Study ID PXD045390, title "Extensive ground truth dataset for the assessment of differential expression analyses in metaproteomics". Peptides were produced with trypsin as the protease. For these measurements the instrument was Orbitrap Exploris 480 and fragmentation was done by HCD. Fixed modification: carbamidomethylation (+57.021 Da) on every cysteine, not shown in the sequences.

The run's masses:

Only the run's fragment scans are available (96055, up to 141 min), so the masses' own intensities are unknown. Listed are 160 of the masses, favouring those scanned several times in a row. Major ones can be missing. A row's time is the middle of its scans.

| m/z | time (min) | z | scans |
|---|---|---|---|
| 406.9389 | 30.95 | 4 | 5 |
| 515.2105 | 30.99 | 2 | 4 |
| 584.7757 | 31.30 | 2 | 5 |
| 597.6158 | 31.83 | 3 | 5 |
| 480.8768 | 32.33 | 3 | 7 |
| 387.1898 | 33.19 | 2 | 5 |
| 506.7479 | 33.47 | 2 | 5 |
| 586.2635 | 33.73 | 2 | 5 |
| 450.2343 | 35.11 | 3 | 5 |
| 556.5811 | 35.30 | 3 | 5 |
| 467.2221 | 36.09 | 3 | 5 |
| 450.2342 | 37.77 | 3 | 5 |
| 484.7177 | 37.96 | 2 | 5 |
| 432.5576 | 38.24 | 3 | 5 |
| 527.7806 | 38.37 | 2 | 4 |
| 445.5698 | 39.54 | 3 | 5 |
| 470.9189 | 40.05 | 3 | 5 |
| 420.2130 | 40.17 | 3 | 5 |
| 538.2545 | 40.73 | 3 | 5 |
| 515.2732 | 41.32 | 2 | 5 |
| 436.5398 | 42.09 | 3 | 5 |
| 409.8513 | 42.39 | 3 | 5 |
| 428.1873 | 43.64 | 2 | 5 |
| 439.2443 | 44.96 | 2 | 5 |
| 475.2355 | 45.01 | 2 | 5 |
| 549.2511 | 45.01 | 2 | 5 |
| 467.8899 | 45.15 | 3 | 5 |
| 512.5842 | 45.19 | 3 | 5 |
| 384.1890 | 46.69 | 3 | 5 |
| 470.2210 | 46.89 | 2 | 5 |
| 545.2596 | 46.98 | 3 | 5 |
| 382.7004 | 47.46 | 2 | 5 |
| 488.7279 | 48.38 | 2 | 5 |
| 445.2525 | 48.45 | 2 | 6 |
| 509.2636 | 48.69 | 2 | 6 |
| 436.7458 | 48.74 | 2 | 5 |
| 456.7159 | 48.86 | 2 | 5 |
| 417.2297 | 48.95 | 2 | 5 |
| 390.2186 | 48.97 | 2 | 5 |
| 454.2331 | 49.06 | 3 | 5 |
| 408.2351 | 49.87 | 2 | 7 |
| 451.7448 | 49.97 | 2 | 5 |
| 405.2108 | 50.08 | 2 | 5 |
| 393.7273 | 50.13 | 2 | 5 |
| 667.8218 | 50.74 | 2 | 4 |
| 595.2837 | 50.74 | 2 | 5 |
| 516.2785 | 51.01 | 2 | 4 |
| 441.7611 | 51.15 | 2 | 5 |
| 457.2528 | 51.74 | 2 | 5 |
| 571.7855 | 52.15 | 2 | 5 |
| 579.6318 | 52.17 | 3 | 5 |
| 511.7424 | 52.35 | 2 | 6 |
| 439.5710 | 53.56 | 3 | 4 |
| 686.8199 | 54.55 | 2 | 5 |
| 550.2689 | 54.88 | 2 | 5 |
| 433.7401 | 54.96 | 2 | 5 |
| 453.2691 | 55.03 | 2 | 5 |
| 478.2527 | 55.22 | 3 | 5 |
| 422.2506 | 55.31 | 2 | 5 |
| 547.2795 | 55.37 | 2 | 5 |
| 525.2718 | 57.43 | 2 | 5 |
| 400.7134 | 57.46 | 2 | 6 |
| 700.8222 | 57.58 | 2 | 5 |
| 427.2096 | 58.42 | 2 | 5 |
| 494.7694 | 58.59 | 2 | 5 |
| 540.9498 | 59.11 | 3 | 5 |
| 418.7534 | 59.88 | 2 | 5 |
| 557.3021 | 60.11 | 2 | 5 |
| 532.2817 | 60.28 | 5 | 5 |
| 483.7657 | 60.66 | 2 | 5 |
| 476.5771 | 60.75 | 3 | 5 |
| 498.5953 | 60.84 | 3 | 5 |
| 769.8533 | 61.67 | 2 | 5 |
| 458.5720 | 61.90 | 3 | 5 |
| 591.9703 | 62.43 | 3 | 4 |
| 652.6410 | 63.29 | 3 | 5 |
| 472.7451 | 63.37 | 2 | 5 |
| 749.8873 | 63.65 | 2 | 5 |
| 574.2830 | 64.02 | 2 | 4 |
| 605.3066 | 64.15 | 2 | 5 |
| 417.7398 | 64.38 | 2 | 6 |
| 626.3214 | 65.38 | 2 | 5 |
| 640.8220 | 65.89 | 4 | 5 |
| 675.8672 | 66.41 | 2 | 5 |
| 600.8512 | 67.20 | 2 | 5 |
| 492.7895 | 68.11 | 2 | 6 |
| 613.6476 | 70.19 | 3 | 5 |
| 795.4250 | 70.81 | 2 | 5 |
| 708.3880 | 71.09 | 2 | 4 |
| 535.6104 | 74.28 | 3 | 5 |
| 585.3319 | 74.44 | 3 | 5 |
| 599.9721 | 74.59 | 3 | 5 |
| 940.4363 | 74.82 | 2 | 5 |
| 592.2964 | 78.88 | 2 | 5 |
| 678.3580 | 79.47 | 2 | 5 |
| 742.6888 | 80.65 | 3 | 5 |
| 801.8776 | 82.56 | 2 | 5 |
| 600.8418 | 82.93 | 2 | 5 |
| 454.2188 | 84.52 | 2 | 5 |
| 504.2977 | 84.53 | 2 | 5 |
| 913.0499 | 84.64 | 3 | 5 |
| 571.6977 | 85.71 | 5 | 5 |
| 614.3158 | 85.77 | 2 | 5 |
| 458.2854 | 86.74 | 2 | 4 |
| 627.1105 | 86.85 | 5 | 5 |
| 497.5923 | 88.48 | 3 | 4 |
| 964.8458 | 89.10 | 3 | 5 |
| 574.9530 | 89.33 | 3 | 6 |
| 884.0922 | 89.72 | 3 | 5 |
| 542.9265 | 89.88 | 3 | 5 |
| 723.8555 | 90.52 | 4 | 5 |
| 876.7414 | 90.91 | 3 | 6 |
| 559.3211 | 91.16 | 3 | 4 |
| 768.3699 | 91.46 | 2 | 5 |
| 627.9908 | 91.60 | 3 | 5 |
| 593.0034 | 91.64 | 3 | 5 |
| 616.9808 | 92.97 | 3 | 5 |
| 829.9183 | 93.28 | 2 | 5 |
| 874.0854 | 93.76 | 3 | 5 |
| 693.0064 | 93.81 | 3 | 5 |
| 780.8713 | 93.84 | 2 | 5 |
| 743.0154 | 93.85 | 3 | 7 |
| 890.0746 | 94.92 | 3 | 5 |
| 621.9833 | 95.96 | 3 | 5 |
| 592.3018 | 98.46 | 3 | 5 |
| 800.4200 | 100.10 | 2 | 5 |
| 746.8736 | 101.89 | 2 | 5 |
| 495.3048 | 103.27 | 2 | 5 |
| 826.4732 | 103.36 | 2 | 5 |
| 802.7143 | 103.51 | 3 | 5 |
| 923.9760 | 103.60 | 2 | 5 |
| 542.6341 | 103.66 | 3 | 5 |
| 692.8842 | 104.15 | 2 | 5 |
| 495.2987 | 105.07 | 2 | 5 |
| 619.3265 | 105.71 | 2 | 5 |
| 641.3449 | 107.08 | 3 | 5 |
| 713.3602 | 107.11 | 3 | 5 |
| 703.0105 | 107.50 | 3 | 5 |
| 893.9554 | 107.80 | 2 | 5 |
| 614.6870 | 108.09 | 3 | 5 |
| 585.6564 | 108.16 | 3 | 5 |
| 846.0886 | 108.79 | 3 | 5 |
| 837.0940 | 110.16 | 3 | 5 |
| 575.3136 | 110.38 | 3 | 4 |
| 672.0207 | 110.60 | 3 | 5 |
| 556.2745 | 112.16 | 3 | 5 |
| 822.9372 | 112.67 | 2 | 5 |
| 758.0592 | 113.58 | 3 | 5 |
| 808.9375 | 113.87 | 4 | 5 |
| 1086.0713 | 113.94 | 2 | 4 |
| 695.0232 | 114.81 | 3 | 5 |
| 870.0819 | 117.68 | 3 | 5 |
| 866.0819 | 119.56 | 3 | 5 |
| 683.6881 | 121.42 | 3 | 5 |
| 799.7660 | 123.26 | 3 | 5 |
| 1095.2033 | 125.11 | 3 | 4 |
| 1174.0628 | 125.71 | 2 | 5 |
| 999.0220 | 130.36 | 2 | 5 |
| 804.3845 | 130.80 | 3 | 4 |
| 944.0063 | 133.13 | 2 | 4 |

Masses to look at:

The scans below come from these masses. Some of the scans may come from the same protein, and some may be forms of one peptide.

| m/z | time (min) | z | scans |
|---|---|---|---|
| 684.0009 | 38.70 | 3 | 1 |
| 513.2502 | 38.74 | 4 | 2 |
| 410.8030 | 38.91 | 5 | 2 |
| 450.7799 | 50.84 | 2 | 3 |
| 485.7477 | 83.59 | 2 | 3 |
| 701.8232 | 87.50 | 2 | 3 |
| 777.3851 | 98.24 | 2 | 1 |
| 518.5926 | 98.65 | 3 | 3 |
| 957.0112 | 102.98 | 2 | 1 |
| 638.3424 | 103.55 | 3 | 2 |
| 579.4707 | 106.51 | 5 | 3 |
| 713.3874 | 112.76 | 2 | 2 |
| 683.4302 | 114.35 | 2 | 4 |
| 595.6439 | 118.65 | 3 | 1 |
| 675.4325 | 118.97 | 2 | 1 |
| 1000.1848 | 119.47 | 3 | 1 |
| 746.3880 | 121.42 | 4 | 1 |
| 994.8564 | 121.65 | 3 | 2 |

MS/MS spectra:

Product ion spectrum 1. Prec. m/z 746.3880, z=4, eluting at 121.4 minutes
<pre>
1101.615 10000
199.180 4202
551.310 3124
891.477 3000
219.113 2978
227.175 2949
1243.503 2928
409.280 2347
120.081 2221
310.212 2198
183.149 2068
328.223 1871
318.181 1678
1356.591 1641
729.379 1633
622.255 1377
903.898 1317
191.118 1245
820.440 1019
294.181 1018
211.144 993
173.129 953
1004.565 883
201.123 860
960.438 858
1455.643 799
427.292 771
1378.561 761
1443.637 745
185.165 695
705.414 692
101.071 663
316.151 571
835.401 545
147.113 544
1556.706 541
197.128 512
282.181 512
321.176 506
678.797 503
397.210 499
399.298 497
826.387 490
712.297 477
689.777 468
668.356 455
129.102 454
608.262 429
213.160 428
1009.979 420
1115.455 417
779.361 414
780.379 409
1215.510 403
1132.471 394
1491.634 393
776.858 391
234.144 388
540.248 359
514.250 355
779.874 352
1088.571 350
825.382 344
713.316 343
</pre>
Peak assignments:
mz,ion
1101.62,y11
199.18,a2
551.31,y11++
891.48,y9
227.18,b2
409.28,b4-H2O
120.08,immonium F
310.21,b3-H2O
183.15,internal PI-CO
328.22,b3
820.44,y8
211.14,internal PI
173.13,internal TV-CO
1004.57,y10
201.12,internal TV
427.29,b4
185.17,internal IV-CO
705.41,y7
101.07,immonium Q
835.40,b15++
147.11,y1
197.13,internal VP
282.18,internal PIA
321.18,y3
397.21,internal PIAD
399.30,a4
826.39,b15-H2O++
129.10,y1-H2O
213.16,internal IV
234.14,y2
Peptide matches:
- IITVPTFVMHGDDDQIVPIADSALLSSK, 90%
From: Non-heme chloroperoxidase (cpo1, Q1MF17, Rhizobium johnstonii)
Probable second peptide in the scan: FAVLSDILGDEDHLGDMDFK (3+, m/z 746.35): b2 219.11, y2 294.18, b3 318.18, y4 540.25, y6 712.30, y7 825.38, y12 1378.56, y13 1491.63

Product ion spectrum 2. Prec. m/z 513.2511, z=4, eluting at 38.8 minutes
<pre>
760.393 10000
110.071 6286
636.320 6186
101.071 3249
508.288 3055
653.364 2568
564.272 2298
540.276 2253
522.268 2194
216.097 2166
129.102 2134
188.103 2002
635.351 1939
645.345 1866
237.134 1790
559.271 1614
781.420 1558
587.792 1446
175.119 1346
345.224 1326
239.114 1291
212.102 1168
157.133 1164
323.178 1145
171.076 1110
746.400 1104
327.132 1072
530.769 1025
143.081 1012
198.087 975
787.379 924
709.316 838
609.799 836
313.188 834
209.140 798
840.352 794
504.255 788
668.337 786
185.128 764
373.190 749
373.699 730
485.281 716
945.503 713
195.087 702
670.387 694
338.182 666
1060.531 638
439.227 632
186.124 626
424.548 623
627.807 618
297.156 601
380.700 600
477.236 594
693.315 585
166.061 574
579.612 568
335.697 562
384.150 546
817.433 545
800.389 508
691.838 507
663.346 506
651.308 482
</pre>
Peak assignments:
mz,ion
110.07,immonium H
508.29,y4
216.10,b2
188.10,a2
645.35,y5
559.27,y11++
175.12,y1
345.22,y3
323.18,y5++
746.40,y6
530.77,y10++
198.09,b2-H2O
609.80,y12++
373.19,b7++
373.70,y6++
1060.53,y10
297.16,b3-H2O
817.43,y7
800.39,y7-NH3
Peptide matches:
- NTVHVGHSTGGGEATHYVAR, 99%
From: Non-heme chloroperoxidase (cpo1, Q1MF17, Rhizobium johnstonii)
Probable second peptide in the scan: ISHTTLQPNDGKPVSSTNR (4+, m/z 513.77): b3 338.18, b4 439.23, b5 540.28, y5 564.27, b6 653.36, y6 663.35, y7 760.39, b7 781.42

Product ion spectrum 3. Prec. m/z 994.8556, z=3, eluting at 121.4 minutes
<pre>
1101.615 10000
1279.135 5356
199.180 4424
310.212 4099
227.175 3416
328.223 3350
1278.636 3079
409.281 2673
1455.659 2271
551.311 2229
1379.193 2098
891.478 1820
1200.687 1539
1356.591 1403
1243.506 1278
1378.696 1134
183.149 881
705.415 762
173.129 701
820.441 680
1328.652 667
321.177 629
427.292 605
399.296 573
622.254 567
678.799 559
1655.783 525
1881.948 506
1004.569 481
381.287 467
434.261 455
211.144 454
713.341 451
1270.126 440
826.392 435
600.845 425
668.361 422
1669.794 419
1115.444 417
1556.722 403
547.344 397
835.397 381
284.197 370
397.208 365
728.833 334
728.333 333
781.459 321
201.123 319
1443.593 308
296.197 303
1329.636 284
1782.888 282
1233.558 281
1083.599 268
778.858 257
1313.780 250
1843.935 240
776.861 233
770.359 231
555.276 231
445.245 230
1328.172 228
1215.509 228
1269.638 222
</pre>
Same neutral mass as scan 1, in a different charge state and at about the same time. Recurring here: that scan's b15++, y3, y7, y8, y9, y10, y11 and y11++.
Peak assignments:
mz,ion
1101.62,y11
1279.14,y24++ M+1
199.18,a2
310.21,b3-H2O
227.18,b2
328.22,b3
1278.64,y24++
409.28,b4-H2O
551.31,y11++
1379.19,y26++ M+1
891.48,y9
1200.69,y12
1378.70,y26++
183.15,internal PI-CO
705.42,y7
173.13,internal TV-CO
820.44,y8
321.18,y3
427.29,b4
399.30,a4
1881.95,b17
1004.57,y10
434.26,y4
211.14,internal PI
713.34,internal PTFVMH
1270.13,y24-NH3++
826.39,b15-H2O++
600.85,y12++
1669.79,b15
547.34,y5
835.40,b15++
397.21,internal PIAD
201.12,internal TV
1782.89,b16
1083.60,y11-H2O
1843.94,y18
555.28,internal PIADSA
445.25,internal VPTF
1328.17,y25++
1269.64,y24-H2O++
Peptide matches:
- IITVPTFVMHGDDDQIVPIADSALLSSK, 99%
From: Non-heme chloroperoxidase (cpo1, Q1MF17, Rhizobium johnstonii)

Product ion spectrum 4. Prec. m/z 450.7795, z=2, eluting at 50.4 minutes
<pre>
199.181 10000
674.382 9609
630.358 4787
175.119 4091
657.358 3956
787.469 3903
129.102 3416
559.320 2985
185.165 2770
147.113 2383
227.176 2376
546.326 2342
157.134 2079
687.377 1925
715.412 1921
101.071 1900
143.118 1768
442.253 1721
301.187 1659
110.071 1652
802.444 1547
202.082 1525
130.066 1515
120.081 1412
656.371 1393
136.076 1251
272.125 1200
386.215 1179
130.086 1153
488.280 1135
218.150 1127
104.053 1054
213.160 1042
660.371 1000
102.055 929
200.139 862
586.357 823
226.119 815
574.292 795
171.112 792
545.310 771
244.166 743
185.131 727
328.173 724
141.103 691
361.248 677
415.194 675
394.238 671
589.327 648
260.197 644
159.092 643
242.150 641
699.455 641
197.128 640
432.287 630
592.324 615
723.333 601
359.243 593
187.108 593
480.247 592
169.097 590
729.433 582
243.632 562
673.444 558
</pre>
Peak assignments:
mz,ion
199.18,a2
674.38,y6
657.36,y6-NH3
787.47,y7
129.10,y1-H2O
147.11,y1
227.18,b2
546.33,y5
101.07,immonium Q
656.37,y6-H2O
130.09,y1-NH3
361.25,y3
415.19,internal QNAT
394.24,y7++
260.20,y2
432.29,y4
Peptide matches:
- LLQNATLK, 99%
From: Non-heme chloroperoxidase (cpo1, Q1MF17, Rhizobium johnstonii)

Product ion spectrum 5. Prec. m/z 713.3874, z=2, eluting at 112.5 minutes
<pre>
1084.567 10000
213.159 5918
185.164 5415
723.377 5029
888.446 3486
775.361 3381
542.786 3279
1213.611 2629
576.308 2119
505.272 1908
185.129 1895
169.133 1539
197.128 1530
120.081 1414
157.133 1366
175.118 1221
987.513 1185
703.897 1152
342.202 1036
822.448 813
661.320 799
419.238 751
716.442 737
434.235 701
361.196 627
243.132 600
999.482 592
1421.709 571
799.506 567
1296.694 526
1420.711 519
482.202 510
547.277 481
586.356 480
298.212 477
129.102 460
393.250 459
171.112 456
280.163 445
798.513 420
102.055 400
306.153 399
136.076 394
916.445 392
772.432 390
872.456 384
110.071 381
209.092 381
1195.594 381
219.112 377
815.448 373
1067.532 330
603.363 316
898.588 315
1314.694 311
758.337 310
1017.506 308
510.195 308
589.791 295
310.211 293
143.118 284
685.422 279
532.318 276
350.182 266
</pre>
Peak assignments:
mz,ion
1084.57,y8
213.16,b2
185.16,a2
888.45,y6
775.36,y5
542.79,y8++
1213.61,y9
169.13,internal PV-CO
197.13,internal PV
175.12,y1
987.51,y7
342.20,b3
661.32,y4
361.20,y2
243.13,internal LE
547.28,y3
102.06,immonium E
1195.59,y9-H2O
1067.53,y8-NH3
758.34,y5-NH3
310.21,internal PVI
Peptide matches:
- VLEPVINNWWR, 99%
From: Non-heme chloroperoxidase (cpo1, Q1MF17, Rhizobium johnstonii)
Probable second peptide in the scan: ALLPAHLPLDGDTVFAASTAR (3+, m/z 712.72): b2 185.13, b3 298.21, y4 434.24, y5 505.27, y6 576.31, b6 603.36, b7 716.44, y7 723.38, y8 822.45, b13 1314.69, y14 1420.71

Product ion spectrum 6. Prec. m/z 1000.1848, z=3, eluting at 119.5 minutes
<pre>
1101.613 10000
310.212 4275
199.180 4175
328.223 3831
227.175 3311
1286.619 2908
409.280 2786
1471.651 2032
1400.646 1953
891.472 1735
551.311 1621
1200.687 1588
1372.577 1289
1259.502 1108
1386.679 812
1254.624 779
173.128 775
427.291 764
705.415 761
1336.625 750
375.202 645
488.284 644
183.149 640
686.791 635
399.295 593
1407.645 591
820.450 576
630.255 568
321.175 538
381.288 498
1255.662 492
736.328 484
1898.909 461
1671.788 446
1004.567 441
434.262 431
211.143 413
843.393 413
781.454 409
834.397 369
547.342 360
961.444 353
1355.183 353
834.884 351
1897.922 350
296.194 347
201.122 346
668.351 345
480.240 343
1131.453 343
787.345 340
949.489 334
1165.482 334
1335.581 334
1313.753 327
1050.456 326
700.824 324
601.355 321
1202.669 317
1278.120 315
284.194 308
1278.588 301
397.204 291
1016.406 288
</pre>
Relative to scan 3, this peptide measures about 15.99 Da heavier. The peaks in common include that scan's y5, y7, y8, y9, y10, y11, y11++ and y12. Moved by the same mass, divided by the ion's charge: scan 3's b15++ to 843.39, b17 to 1897.92, y24++ to 1286.62, y26++ to 1386.68.
Peak assignments:
mz,ion
1101.61,y11
310.21,b3-H2O
199.18,a2
328.22,b3
227.18,b2
1286.62,y24++
409.28,b4-H2O
891.47,y9
551.31,y11++
1200.69,y12
1386.68,y26++
1254.62,y24-CH4SO++
173.13,internal TV-CO
427.29,b4
705.42,y7
183.15,internal PI-CO
399.30,a4
820.45,y8
321.18,y3
1898.91,b17 M+1
1004.57,y10
434.26,y4
211.14,internal PI
843.39,b15++
834.40,b15-H2O++
547.34,y5
834.88,b15-NH3++
1897.92,b17
201.12,internal TV
949.49,b17++
1313.75,y13
601.36,y6-NH3
1278.12,y24-NH3++
397.20,internal PIAD
Peptide matches:
- IITVPTFVM(ox)HGDDDQIVPIADSALLSSK, 90%
From: Non-heme chloroperoxidase (cpo1, Q1MF17, Rhizobium johnstonii)

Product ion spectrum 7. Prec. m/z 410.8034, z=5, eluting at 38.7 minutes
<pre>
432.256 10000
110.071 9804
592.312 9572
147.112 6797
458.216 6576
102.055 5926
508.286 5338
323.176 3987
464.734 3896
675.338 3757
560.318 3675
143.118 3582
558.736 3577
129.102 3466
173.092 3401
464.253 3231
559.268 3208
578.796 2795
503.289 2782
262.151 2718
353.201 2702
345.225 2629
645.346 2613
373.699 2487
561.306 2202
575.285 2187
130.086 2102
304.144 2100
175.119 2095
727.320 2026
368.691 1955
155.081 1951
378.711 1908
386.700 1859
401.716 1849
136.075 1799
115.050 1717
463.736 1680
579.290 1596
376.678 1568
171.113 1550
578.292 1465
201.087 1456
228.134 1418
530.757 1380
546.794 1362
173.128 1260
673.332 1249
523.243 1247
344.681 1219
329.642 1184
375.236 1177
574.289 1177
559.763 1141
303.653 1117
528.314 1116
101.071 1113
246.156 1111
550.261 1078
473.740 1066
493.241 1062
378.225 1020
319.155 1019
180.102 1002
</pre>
Same neutral mass as scan 2, at another charge and at about the same time. Shared peaks include that scan's y1, y3, y4, y5, y5++, y6++, y10++ and y11++.
Peak assignments:
mz,ion
110.07,immonium H
102.06,immonium E
508.29,y4
323.18,y5++
464.73,y8-H2O++
559.27,y11++
345.23,y3
645.35,y5
373.70,y6++
175.12,y1
136.08,immonium Y
530.76,y10++
246.16,y2
550.26,y11-H2O++
473.74,y8++
493.24,y9-H2O++
Peptide matches:
- NTVHVGHSTGGGEATHYVAR, 99%
From: Non-heme chloroperoxidase (cpo1, Q1MF17, Rhizobium johnstonii)

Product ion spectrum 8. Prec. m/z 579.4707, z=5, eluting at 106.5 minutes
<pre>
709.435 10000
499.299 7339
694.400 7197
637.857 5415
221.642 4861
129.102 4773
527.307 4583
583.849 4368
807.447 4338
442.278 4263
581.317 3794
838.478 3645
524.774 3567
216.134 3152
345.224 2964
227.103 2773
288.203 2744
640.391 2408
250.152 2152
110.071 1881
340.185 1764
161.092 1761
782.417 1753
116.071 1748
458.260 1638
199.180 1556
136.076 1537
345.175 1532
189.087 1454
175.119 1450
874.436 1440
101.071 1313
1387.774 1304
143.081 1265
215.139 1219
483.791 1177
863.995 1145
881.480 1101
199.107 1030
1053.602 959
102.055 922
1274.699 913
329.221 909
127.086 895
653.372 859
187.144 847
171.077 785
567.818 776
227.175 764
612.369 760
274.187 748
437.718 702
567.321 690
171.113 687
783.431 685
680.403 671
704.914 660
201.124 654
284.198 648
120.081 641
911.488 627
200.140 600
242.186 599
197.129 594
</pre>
Peak assignments:
mz,ion
288.20,y2
110.07,immonium H
161.09,a2
782.42,y6
136.08,immonium Y
189.09,b2
175.12,y1
101.07,immonium Q
881.48,y7
102.06,immonium E
653.37,y5
171.08,b2-H2O
Peptide matches:
- STQVGDGHDMDHYAADAAAVVEHLDLR, 60%
From: Non-heme chloroperoxidase (cpo1, Q1MF17, Rhizobium johnstonii), if the peptide is right
Probable second peptide in the scan: LTLKNPDEHIILPEIISKEPLGPAVR (5+, m/z 579.34): b2 215.14, y2 274.19, y3 345.22, y4 442.28, y5 499.30, y7 709.44, y8 838.48, b8 911.49, y10 1053.60

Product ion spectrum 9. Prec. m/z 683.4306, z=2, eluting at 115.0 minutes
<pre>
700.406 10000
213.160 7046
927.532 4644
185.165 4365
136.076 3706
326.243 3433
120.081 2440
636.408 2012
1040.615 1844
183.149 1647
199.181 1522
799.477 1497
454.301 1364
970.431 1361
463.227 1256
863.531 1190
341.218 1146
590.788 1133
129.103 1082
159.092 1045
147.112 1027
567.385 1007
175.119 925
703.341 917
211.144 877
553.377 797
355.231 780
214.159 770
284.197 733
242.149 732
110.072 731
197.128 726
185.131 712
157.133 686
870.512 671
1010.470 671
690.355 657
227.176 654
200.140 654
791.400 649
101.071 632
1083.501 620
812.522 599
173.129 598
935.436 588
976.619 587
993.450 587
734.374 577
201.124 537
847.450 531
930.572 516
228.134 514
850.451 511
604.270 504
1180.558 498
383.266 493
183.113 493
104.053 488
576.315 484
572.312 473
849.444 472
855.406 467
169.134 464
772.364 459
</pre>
Peak assignments:
mz,ion
700.41,y6
213.16,b2
927.53,y9
185.17,a2
326.24,b3
636.41,y6-CH4SO
1040.62,y10
183.15,internal PL-CO
199.18,internal II-CO
799.48,y7
863.53,y9-CH4SO
341.22,internal IGAV
129.10,y1-H2O
147.11,y1
567.39,b6
211.14,internal PL
355.23,internal IIGA
284.20,internal IIG
242.15,internal IGA
197.13,internal VP
870.51,y8
227.18,internal II
976.62,y10-CH4SO
228.13,internal GAV
383.27,internal VIIG
104.05,immonium M
169.13,internal VP-CO
Peptide matches:
- LVIIGAVPPLM(ox)VK, 45%
- LVIIGAVPPIM(ox)VK, 45%
Mass alone cannot separate the I and L versions.
From: Non-heme chloroperoxidase (cpo1, Q1MF17, Rhizobium johnstonii)

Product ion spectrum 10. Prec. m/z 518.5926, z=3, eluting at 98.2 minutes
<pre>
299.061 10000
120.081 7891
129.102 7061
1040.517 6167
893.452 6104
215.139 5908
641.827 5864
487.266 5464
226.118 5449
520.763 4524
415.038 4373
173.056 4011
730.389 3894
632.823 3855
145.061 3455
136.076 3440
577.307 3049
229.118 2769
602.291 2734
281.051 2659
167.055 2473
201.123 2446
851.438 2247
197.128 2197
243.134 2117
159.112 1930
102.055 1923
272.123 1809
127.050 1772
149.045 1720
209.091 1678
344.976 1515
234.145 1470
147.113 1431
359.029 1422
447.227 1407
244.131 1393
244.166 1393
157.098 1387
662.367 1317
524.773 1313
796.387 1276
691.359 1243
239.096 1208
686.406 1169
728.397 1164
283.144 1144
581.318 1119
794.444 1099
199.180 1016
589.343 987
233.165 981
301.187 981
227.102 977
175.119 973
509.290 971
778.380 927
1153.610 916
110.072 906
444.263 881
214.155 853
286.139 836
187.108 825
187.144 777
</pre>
Peak assignments:
mz,ion
120.08,immonium F
129.10,y1-H2O
1040.52,y8
893.45,y7
215.14,internal EI-CO
641.83,y10++
487.27,y4
520.76,y8++
173.06,b2
730.39,y6
632.82,y10-H2O++
145.06,a2
136.08,immonium Y
577.31,y9++
229.12,internal VE
602.29,y5
201.12,internal VE-CO
243.13,internal EI
102.06,immonium E
272.12,b3
147.11,y1
447.23,y7++
244.13,a3
244.17,y2
157.10,internal GV
691.36,y11++
301.19,y3
1153.61,y9
286.14,internal GVE
Peptide matches:
- DGVEIFYKDWGPK, 99%
From: Non-heme chloroperoxidase (cpo1, Q1MF17, Rhizobium johnstonii)

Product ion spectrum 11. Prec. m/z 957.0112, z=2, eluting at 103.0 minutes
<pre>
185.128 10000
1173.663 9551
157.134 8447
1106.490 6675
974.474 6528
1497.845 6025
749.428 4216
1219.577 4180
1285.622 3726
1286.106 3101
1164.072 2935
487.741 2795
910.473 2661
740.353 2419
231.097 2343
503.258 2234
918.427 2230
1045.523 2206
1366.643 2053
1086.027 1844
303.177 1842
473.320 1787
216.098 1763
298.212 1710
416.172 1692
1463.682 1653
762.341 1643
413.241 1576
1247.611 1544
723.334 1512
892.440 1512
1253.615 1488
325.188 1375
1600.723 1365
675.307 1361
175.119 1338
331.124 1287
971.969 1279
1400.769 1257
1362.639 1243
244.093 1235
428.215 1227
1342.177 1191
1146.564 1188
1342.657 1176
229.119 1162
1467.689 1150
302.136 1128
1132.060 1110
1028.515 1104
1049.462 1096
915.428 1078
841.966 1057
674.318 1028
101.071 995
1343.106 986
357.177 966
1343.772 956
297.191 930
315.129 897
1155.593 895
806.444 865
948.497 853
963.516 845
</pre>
Peak assignments:
mz,ion
1173.66,y10
1497.85,y14
749.43,y14++
740.35,b8
231.10,b2
473.32,y4
416.17,b4
723.33,b8-NH3
325.19,internal PGGL
1400.77,y13
302.14,b3
841.97,y16++
1343.77,y12
315.13,internal EAN
806.44,y15++
948.50,precursor-NH3++
963.52,y8
Peptide matches:
- TEANPGGLPIEVFDGLRK, 90%
From: Non-heme chloroperoxidase (cpo1, Q1MF17, Rhizobium johnstonii)
Probable second peptide in the scan: NTDLTFIGMGVSGGEEGAR (2+, m/z 955.95): y1 175.12, b2 216.10, y3 303.18, b3 331.12, y7 675.31, y8 762.34, y10 918.43, y11 1049.46, y12 1106.49, y13 1219.58, y14 1366.64, y15 1467.69

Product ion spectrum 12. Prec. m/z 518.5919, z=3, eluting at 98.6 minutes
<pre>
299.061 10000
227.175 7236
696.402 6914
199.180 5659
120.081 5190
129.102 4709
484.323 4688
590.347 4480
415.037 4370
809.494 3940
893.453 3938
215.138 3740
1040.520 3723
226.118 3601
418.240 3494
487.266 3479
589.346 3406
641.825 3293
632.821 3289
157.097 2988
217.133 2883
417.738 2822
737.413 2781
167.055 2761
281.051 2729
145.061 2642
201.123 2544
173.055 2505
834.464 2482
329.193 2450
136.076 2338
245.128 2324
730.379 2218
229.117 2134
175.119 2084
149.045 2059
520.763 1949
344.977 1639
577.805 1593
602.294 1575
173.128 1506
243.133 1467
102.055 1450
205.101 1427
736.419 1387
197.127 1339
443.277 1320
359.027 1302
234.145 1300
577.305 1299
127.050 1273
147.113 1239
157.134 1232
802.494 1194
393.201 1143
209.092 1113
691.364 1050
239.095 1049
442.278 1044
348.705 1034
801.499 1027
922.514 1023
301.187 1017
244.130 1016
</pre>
Same precursor as scan 10 and at about the same time. Shared peaks include that scan's y4, y5, y7, y8, y8++, y9++, y10++ and y11++.
Peak assignments:
mz,ion
120.08,immonium F
129.10,y1-H2O
893.45,y7
1040.52,y8
487.27,y4
641.83,y10++
632.82,y10-H2O++
145.06,a2
173.06,b2
136.08,immonium Y
520.76,y8++
577.81,y9++ M+1
602.29,y5
102.06,immonium E
577.31,y9++
147.11,y1
691.36,y11++
301.19,y3
244.13,a3
Peptide matches:
- DGVEIFYKDWGPK, 99%
From: Non-heme chloroperoxidase (cpo1, Q1MF17, Rhizobium johnstonii)

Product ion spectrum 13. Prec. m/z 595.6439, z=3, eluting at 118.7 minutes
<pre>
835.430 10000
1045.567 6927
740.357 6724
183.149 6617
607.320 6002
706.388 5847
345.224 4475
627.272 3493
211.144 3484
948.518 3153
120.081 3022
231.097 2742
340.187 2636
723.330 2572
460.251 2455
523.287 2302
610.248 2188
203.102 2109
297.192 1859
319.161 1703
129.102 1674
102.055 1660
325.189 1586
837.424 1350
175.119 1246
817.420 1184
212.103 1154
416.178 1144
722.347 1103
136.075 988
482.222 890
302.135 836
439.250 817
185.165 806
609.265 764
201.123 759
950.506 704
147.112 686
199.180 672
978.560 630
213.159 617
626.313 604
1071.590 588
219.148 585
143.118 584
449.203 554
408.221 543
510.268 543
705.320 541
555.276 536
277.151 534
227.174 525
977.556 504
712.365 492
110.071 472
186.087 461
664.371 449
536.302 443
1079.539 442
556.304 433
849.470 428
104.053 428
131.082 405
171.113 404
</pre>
Relative to scan 11, this peptide measures about 128.10 Da lighter. The peaks in common include scan 11's b2, b3, b4 and b8. Moved by the same mass: scan 11's y4 to 345.22 (y3 here), y8 to 835.43 (y7 here), y10 to 1045.57 (y9 here).
Peak assignments:
mz,ion
835.43,y7
1045.57,y9
740.36,b8
183.15,internal LP-CO
607.32,y5
706.39,y6
345.22,y3
627.27,b7
211.14,internal LP
948.52,y8
120.08,immonium F
231.10,b2
340.19,internal PIE
723.33,b8-NH3
460.25,y4
523.29,y9++
610.25,b7-NH3
203.10,a2
102.06,immonium E
325.19,internal PGGL
175.12,y1
817.42,y7-H2O
212.10,internal NP
416.18,b4
722.35,b8-H2O
302.14,b3
609.27,b7-H2O
143.12,internal GL-CO
712.37,a8
186.09,internal AN
1079.54,b11
171.11,internal GL
Peptide matches:
- TEANPGGLPIEVFDGLR, 99%
From: Non-heme chloroperoxidase (cpo1, Q1MF17, Rhizobium johnstonii)

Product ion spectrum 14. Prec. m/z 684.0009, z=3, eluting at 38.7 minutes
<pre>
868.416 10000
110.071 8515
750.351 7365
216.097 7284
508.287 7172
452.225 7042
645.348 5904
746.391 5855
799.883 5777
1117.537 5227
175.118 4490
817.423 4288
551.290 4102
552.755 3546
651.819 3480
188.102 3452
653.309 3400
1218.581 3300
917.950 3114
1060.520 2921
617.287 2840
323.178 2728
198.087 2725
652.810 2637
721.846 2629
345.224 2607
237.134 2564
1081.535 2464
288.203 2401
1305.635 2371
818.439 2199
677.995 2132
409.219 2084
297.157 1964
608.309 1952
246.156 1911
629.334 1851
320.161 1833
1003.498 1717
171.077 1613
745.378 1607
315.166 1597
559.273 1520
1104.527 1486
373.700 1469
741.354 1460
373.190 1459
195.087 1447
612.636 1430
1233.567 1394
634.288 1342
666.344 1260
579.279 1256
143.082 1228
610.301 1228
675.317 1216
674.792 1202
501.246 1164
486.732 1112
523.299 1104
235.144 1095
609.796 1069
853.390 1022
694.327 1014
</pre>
The same neutral mass as scan 7, at another charge and at about the same time. Recurring here: that scan's y1, y2, y3, y4, y5, y5++, y6++ and y11++.
Peak assignments:
mz,ion
868.42,y17++
110.07,immonium H
750.35,y15++
216.10,b2
508.29,y4
452.23,b4
645.35,y5
746.39,y6
799.88,y16++
1117.54,y11
175.12,y1
817.42,y7
551.29,b5
552.76,b12++
188.10,a2
653.31,y13++
1218.58,y12
917.95,y18++
1060.52,y10
617.29,b13++
323.18,y5++
198.09,b2-H2O
652.81,b14++
721.85,y14++
345.22,y3
237.13,internal VH
1305.64,y13
678.00,precursor-H2O+++
409.22,y7++
297.16,b3-H2O
608.31,b6
246.16,y2
1003.50,y9
745.38,b7
315.17,b3
559.27,y11++
1104.53,b12
373.70,y6++
741.35,y15-H2O++
373.19,b7++
195.09,internal GH
1233.57,b13
579.28,y17+++
610.30,y12++ M+1
501.25,internal THYV
486.73,b10-H2O++
523.30,a5
609.80,y12++
853.39,b17++
694.33,b15-H2O++
Peptide matches:
- NTVHVGHSTGGGEATHYVAR, 99%
From: Non-heme chloroperoxidase (cpo1, Q1MF17, Rhizobium johnstonii)

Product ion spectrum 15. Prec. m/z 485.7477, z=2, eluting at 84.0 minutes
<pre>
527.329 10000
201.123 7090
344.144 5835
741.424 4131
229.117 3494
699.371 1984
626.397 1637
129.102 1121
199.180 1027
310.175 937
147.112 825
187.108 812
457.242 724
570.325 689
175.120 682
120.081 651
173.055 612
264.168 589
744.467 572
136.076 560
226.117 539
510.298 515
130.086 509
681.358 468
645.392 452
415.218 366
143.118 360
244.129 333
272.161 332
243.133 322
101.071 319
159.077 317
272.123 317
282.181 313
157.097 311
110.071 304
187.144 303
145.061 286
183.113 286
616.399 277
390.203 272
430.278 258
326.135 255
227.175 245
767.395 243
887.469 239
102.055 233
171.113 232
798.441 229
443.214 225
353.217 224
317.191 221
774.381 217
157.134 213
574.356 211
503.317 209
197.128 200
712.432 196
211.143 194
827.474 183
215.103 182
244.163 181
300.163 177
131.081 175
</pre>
Relative to scan 12, the neutral mass is about 583.27 Da lighter. Shared peaks include scan 12's b2 and y1. Moved by the same mass: that scan's y7 to 310.18 (y2 here), y8 to 457.24 (y3 here).
Peak assignments:
mz,ion
699.37,y5
129.10,y1-H2O
310.18,y2
147.11,y1
457.24,y3
570.33,y4
120.08,immonium F
173.06,b2
136.08,immonium Y
130.09,y1-NH3
681.36,y5-H2O
244.13,a3
272.12,b3
145.06,a2
102.06,immonium E
798.44,y6
Peptide matches:
- DGVEIFYK, 99%
From: Non-heme chloroperoxidase (cpo1, Q1MF17, Rhizobium johnstonii)

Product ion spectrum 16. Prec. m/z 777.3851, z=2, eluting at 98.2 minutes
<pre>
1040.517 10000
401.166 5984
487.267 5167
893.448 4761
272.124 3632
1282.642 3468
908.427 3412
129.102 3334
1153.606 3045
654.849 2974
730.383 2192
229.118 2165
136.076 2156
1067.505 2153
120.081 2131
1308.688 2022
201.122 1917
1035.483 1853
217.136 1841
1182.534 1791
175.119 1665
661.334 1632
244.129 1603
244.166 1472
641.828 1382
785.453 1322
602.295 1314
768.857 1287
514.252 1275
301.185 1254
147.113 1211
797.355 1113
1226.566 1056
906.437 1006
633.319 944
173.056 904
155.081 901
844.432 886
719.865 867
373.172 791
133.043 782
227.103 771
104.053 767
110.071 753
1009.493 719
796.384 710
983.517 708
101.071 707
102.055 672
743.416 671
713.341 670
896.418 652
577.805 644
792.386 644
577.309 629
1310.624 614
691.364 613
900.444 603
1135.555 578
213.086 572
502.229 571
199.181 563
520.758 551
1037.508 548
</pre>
The same neutral mass as scan 10, at another charge and at about the same time. The peaks in common include scan 10's y6, y7, y8, y8++, y9, y9++, y10++ and y11++.
Peak assignments:
mz,ion
1040.52,y8
401.17,b4
487.27,y4
893.45,y7
272.12,b3
1282.64,y10
129.10,y1-H2O
1153.61,y9
730.38,y6
229.12,internal VE
136.08,immonium Y
1067.51,b9
120.08,immonium F
201.12,internal VE-CO
244.13,a3
244.17,y2
641.83,y10++
602.30,y5
514.25,b5
301.19,y3
147.11,y1
633.32,y10-NH3++
173.06,b2
155.08,internal GP
719.87,y12++
373.17,a4
102.06,immonium E
577.31,y9++
1310.62,b11
691.36,y11++
520.76,y8++
Peptide matches:
- DGVEIFYKDWGPK, 99%
From: Non-heme chloroperoxidase (cpo1, Q1MF17, Rhizobium johnstonii)

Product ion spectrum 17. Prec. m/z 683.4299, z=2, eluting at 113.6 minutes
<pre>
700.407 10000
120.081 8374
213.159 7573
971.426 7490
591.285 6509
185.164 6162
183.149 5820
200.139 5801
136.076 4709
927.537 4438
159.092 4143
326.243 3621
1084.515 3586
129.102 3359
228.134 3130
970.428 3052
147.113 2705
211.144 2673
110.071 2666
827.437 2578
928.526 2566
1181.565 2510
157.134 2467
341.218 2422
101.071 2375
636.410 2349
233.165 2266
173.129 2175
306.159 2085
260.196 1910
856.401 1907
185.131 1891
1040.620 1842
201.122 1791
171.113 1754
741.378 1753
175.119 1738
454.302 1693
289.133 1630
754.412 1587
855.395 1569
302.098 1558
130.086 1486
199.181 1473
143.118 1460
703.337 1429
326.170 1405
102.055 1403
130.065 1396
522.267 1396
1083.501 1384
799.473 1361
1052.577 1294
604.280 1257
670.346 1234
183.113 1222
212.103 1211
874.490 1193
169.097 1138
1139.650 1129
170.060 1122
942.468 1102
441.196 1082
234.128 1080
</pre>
Peak assignments:
mz,ion
700.41,y6
213.16,b2
185.16,a2
927.54,y9
326.24,b3
129.10,y1-H2O
228.13,internal GAV
147.11,y1
341.22,internal IGAV
636.41,y6-CH4SO
1040.62,y10
130.09,y1-NH3
799.47,y7
Peptide matches:
- LVIIGAVPPLM(ox)VK, 45%
- LVIIGAVPPIM(ox)VK, 45%
Mass alone cannot separate the I and L versions.
From: Non-heme chloroperoxidase (cpo1, Q1MF17, Rhizobium johnstonii)

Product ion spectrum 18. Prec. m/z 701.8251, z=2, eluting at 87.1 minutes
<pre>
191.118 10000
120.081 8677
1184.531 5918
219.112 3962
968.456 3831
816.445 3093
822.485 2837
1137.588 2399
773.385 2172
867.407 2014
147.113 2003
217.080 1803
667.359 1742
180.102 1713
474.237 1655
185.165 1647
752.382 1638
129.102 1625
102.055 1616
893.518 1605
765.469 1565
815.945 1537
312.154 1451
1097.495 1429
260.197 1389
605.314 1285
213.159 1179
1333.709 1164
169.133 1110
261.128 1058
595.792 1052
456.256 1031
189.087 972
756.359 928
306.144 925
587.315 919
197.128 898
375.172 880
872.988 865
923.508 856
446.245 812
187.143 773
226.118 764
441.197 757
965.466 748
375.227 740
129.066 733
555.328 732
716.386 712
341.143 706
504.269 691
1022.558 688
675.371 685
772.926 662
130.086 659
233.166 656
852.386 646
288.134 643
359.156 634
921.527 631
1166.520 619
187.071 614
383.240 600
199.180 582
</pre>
Peak assignments:
mz,ion
191.12,a2
120.08,immonium F
1184.53,y10
219.11,b2
968.46,y8
867.41,y7
147.11,y1
217.08,internal SE
752.38,y6
129.10,y1-H2O
102.06,immonium E
1097.50,y9
260.20,y2
605.31,y5
189.09,internal SE-CO
306.14,b3
375.23,y3
504.27,y4
130.09,y1-NH3
288.13,b3-H2O
1166.52,y10-H2O
Peptide matches:
- AFSETDFTEDLK, 99%
From: Non-heme chloroperoxidase (cpo1, Q1MF17, Rhizobium johnstonii)
Probable second peptide in the scan: IM(ox)NVIGEPVDEAGPLVTAHK (3+, m/z 702.70): b2 261.13, b3 375.17, y4 456.26, b4 474.24, y5 555.33, b7 773.39, y8 822.49, y9 893.52, y10 1022.56, y11 1137.59, y13 1333.71

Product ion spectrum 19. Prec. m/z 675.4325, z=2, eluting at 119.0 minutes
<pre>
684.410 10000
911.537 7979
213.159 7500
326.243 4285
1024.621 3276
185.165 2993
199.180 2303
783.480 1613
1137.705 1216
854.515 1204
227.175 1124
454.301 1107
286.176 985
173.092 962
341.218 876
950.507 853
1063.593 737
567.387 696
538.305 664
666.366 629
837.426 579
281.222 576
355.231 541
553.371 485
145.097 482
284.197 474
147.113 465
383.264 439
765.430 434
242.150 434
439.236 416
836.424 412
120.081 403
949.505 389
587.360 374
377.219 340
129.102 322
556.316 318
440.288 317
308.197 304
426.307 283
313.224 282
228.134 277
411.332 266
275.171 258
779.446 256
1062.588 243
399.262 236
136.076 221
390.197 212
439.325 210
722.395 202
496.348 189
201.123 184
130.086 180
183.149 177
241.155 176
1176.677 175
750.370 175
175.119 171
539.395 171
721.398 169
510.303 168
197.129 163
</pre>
Peak assignments:
mz,ion
684.41,y6
911.54,y9
213.16,b2
326.24,b3
1024.62,y10
185.17,a2
199.18,internal II-CO
783.48,y7
1137.71,y11
854.52,y8
227.18,internal II
341.22,internal IGAV
567.39,b6
538.31,internal PPLMV
355.23,internal IIGA
284.20,internal IIG
147.11,y1
383.26,internal VIIG
242.15,internal IGA
439.24,internal PPLM
587.36,y5
377.22,y3
129.10,y1-H2O
308.20,internal PPL
228.13,internal GAV
411.33,a4
439.33,b4
496.35,b5
130.09,y1-NH3
197.13,internal VP
Peptide matches:
- LVIIGAVPPLMVK, 45%
- LVIIGAVPPIMVK, 45%
Mass alone cannot separate the I and L versions.
From: Non-heme chloroperoxidase (cpo1, Q1MF17, Rhizobium johnstonii)

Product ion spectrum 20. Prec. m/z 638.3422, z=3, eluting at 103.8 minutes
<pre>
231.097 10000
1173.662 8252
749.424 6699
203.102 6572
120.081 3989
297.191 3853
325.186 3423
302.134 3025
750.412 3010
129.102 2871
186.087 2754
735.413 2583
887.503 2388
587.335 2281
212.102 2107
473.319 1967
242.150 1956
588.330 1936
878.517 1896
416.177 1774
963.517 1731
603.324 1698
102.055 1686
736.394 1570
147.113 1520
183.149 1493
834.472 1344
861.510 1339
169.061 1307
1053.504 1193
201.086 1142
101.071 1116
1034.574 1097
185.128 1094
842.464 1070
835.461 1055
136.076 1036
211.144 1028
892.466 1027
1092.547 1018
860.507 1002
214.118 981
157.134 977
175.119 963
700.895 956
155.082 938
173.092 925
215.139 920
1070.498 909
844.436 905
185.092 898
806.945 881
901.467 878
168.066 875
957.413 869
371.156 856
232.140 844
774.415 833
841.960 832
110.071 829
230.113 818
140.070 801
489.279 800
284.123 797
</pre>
Same neutral mass as scan 11, at another charge. Shared peaks include that scan's b2, b3, b4, y4, y8, y10, y14++ and y16++.
Peak assignments:
mz,ion
231.10,b2
1173.66,y10
749.42,y14++
203.10,a2
120.08,immonium F
325.19,internal PGGL
302.13,b3
129.10,y1-H2O
186.09,internal AN
735.41,y6
587.34,y10++
212.10,internal NP
473.32,y4
416.18,b4
963.52,y8
102.06,immonium E
147.11,y1
183.15,internal LP-CO
201.09,internal EA
842.46,y16++ M+1
211.14,internal LP
700.90,y13++
155.08,internal PG
173.09,internal EA-CO
841.96,y16++
284.12,b3-H2O
Peptide matches:
- TEANPGGLPIEVFDGLRK, 99%
From: Non-heme chloroperoxidase (cpo1, Q1MF17, Rhizobium johnstonii)

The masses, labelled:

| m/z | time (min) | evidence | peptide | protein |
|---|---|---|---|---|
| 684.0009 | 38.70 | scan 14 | NTVHVGHSTGGGEATHYVAR | cpo1 |
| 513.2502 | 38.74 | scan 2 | NTVHVGHSTGGGEATHYVAR | cpo1 |
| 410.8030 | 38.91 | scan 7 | NTVHVGHSTGGGEATHYVAR | cpo1 |
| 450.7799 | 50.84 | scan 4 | LLQNATLK | cpo1 |
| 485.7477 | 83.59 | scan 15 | DGVEIFYK | cpo1 |
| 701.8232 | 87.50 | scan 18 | AFSETDFTEDLK | cpo1 |
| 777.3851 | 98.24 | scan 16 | DGVEIFYKDWGPK | cpo1 |
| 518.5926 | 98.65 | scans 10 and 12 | DGVEIFYKDWGPK | cpo1 |
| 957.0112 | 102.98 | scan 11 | TEANPGGLPIEVFDGLRK | cpo1 |
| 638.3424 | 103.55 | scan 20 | TEANPGGLPIEVFDGLRK | cpo1 |
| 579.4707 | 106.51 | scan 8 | STQVGDGHDMDHYAADAAAVVEHLDLR (uncertain) | cpo1, if the peptide is right |
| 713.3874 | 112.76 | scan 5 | VLEPVINNWWR | cpo1 |
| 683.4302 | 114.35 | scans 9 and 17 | LVIIGAVPPLM(ox)VK (I or L uncertain) | cpo1 |
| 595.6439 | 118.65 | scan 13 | TEANPGGLPIEVFDGLR | cpo1 |
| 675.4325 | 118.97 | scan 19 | LVIIGAVPPLMVK (I or L uncertain) | cpo1 |
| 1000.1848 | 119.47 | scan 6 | IITVPTFVM(ox)HGDDDQIVPIADSALLSSK | cpo1 |
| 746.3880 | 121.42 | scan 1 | IITVPTFVMHGDDDQIVPIADSALLSSK | cpo1 |
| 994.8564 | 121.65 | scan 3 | IITVPTFVMHGDDDQIVPIADSALLSSK | cpo1 |

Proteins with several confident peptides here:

- Scans 1, 2, 3, 4, 5, 6, 7, 9, 10, 11, 12, 13, 14, 15, 16, 17, 18, 19 and 20: 10 peptides of Non-heme chloroperoxidase (cpo1, Q1MF17, Rhizobium johnstonii). These scans cover residues 8-20, 90-109, 120-150, 178-188 and 204-251 of its 278 residues. Scan 8 may belong here too.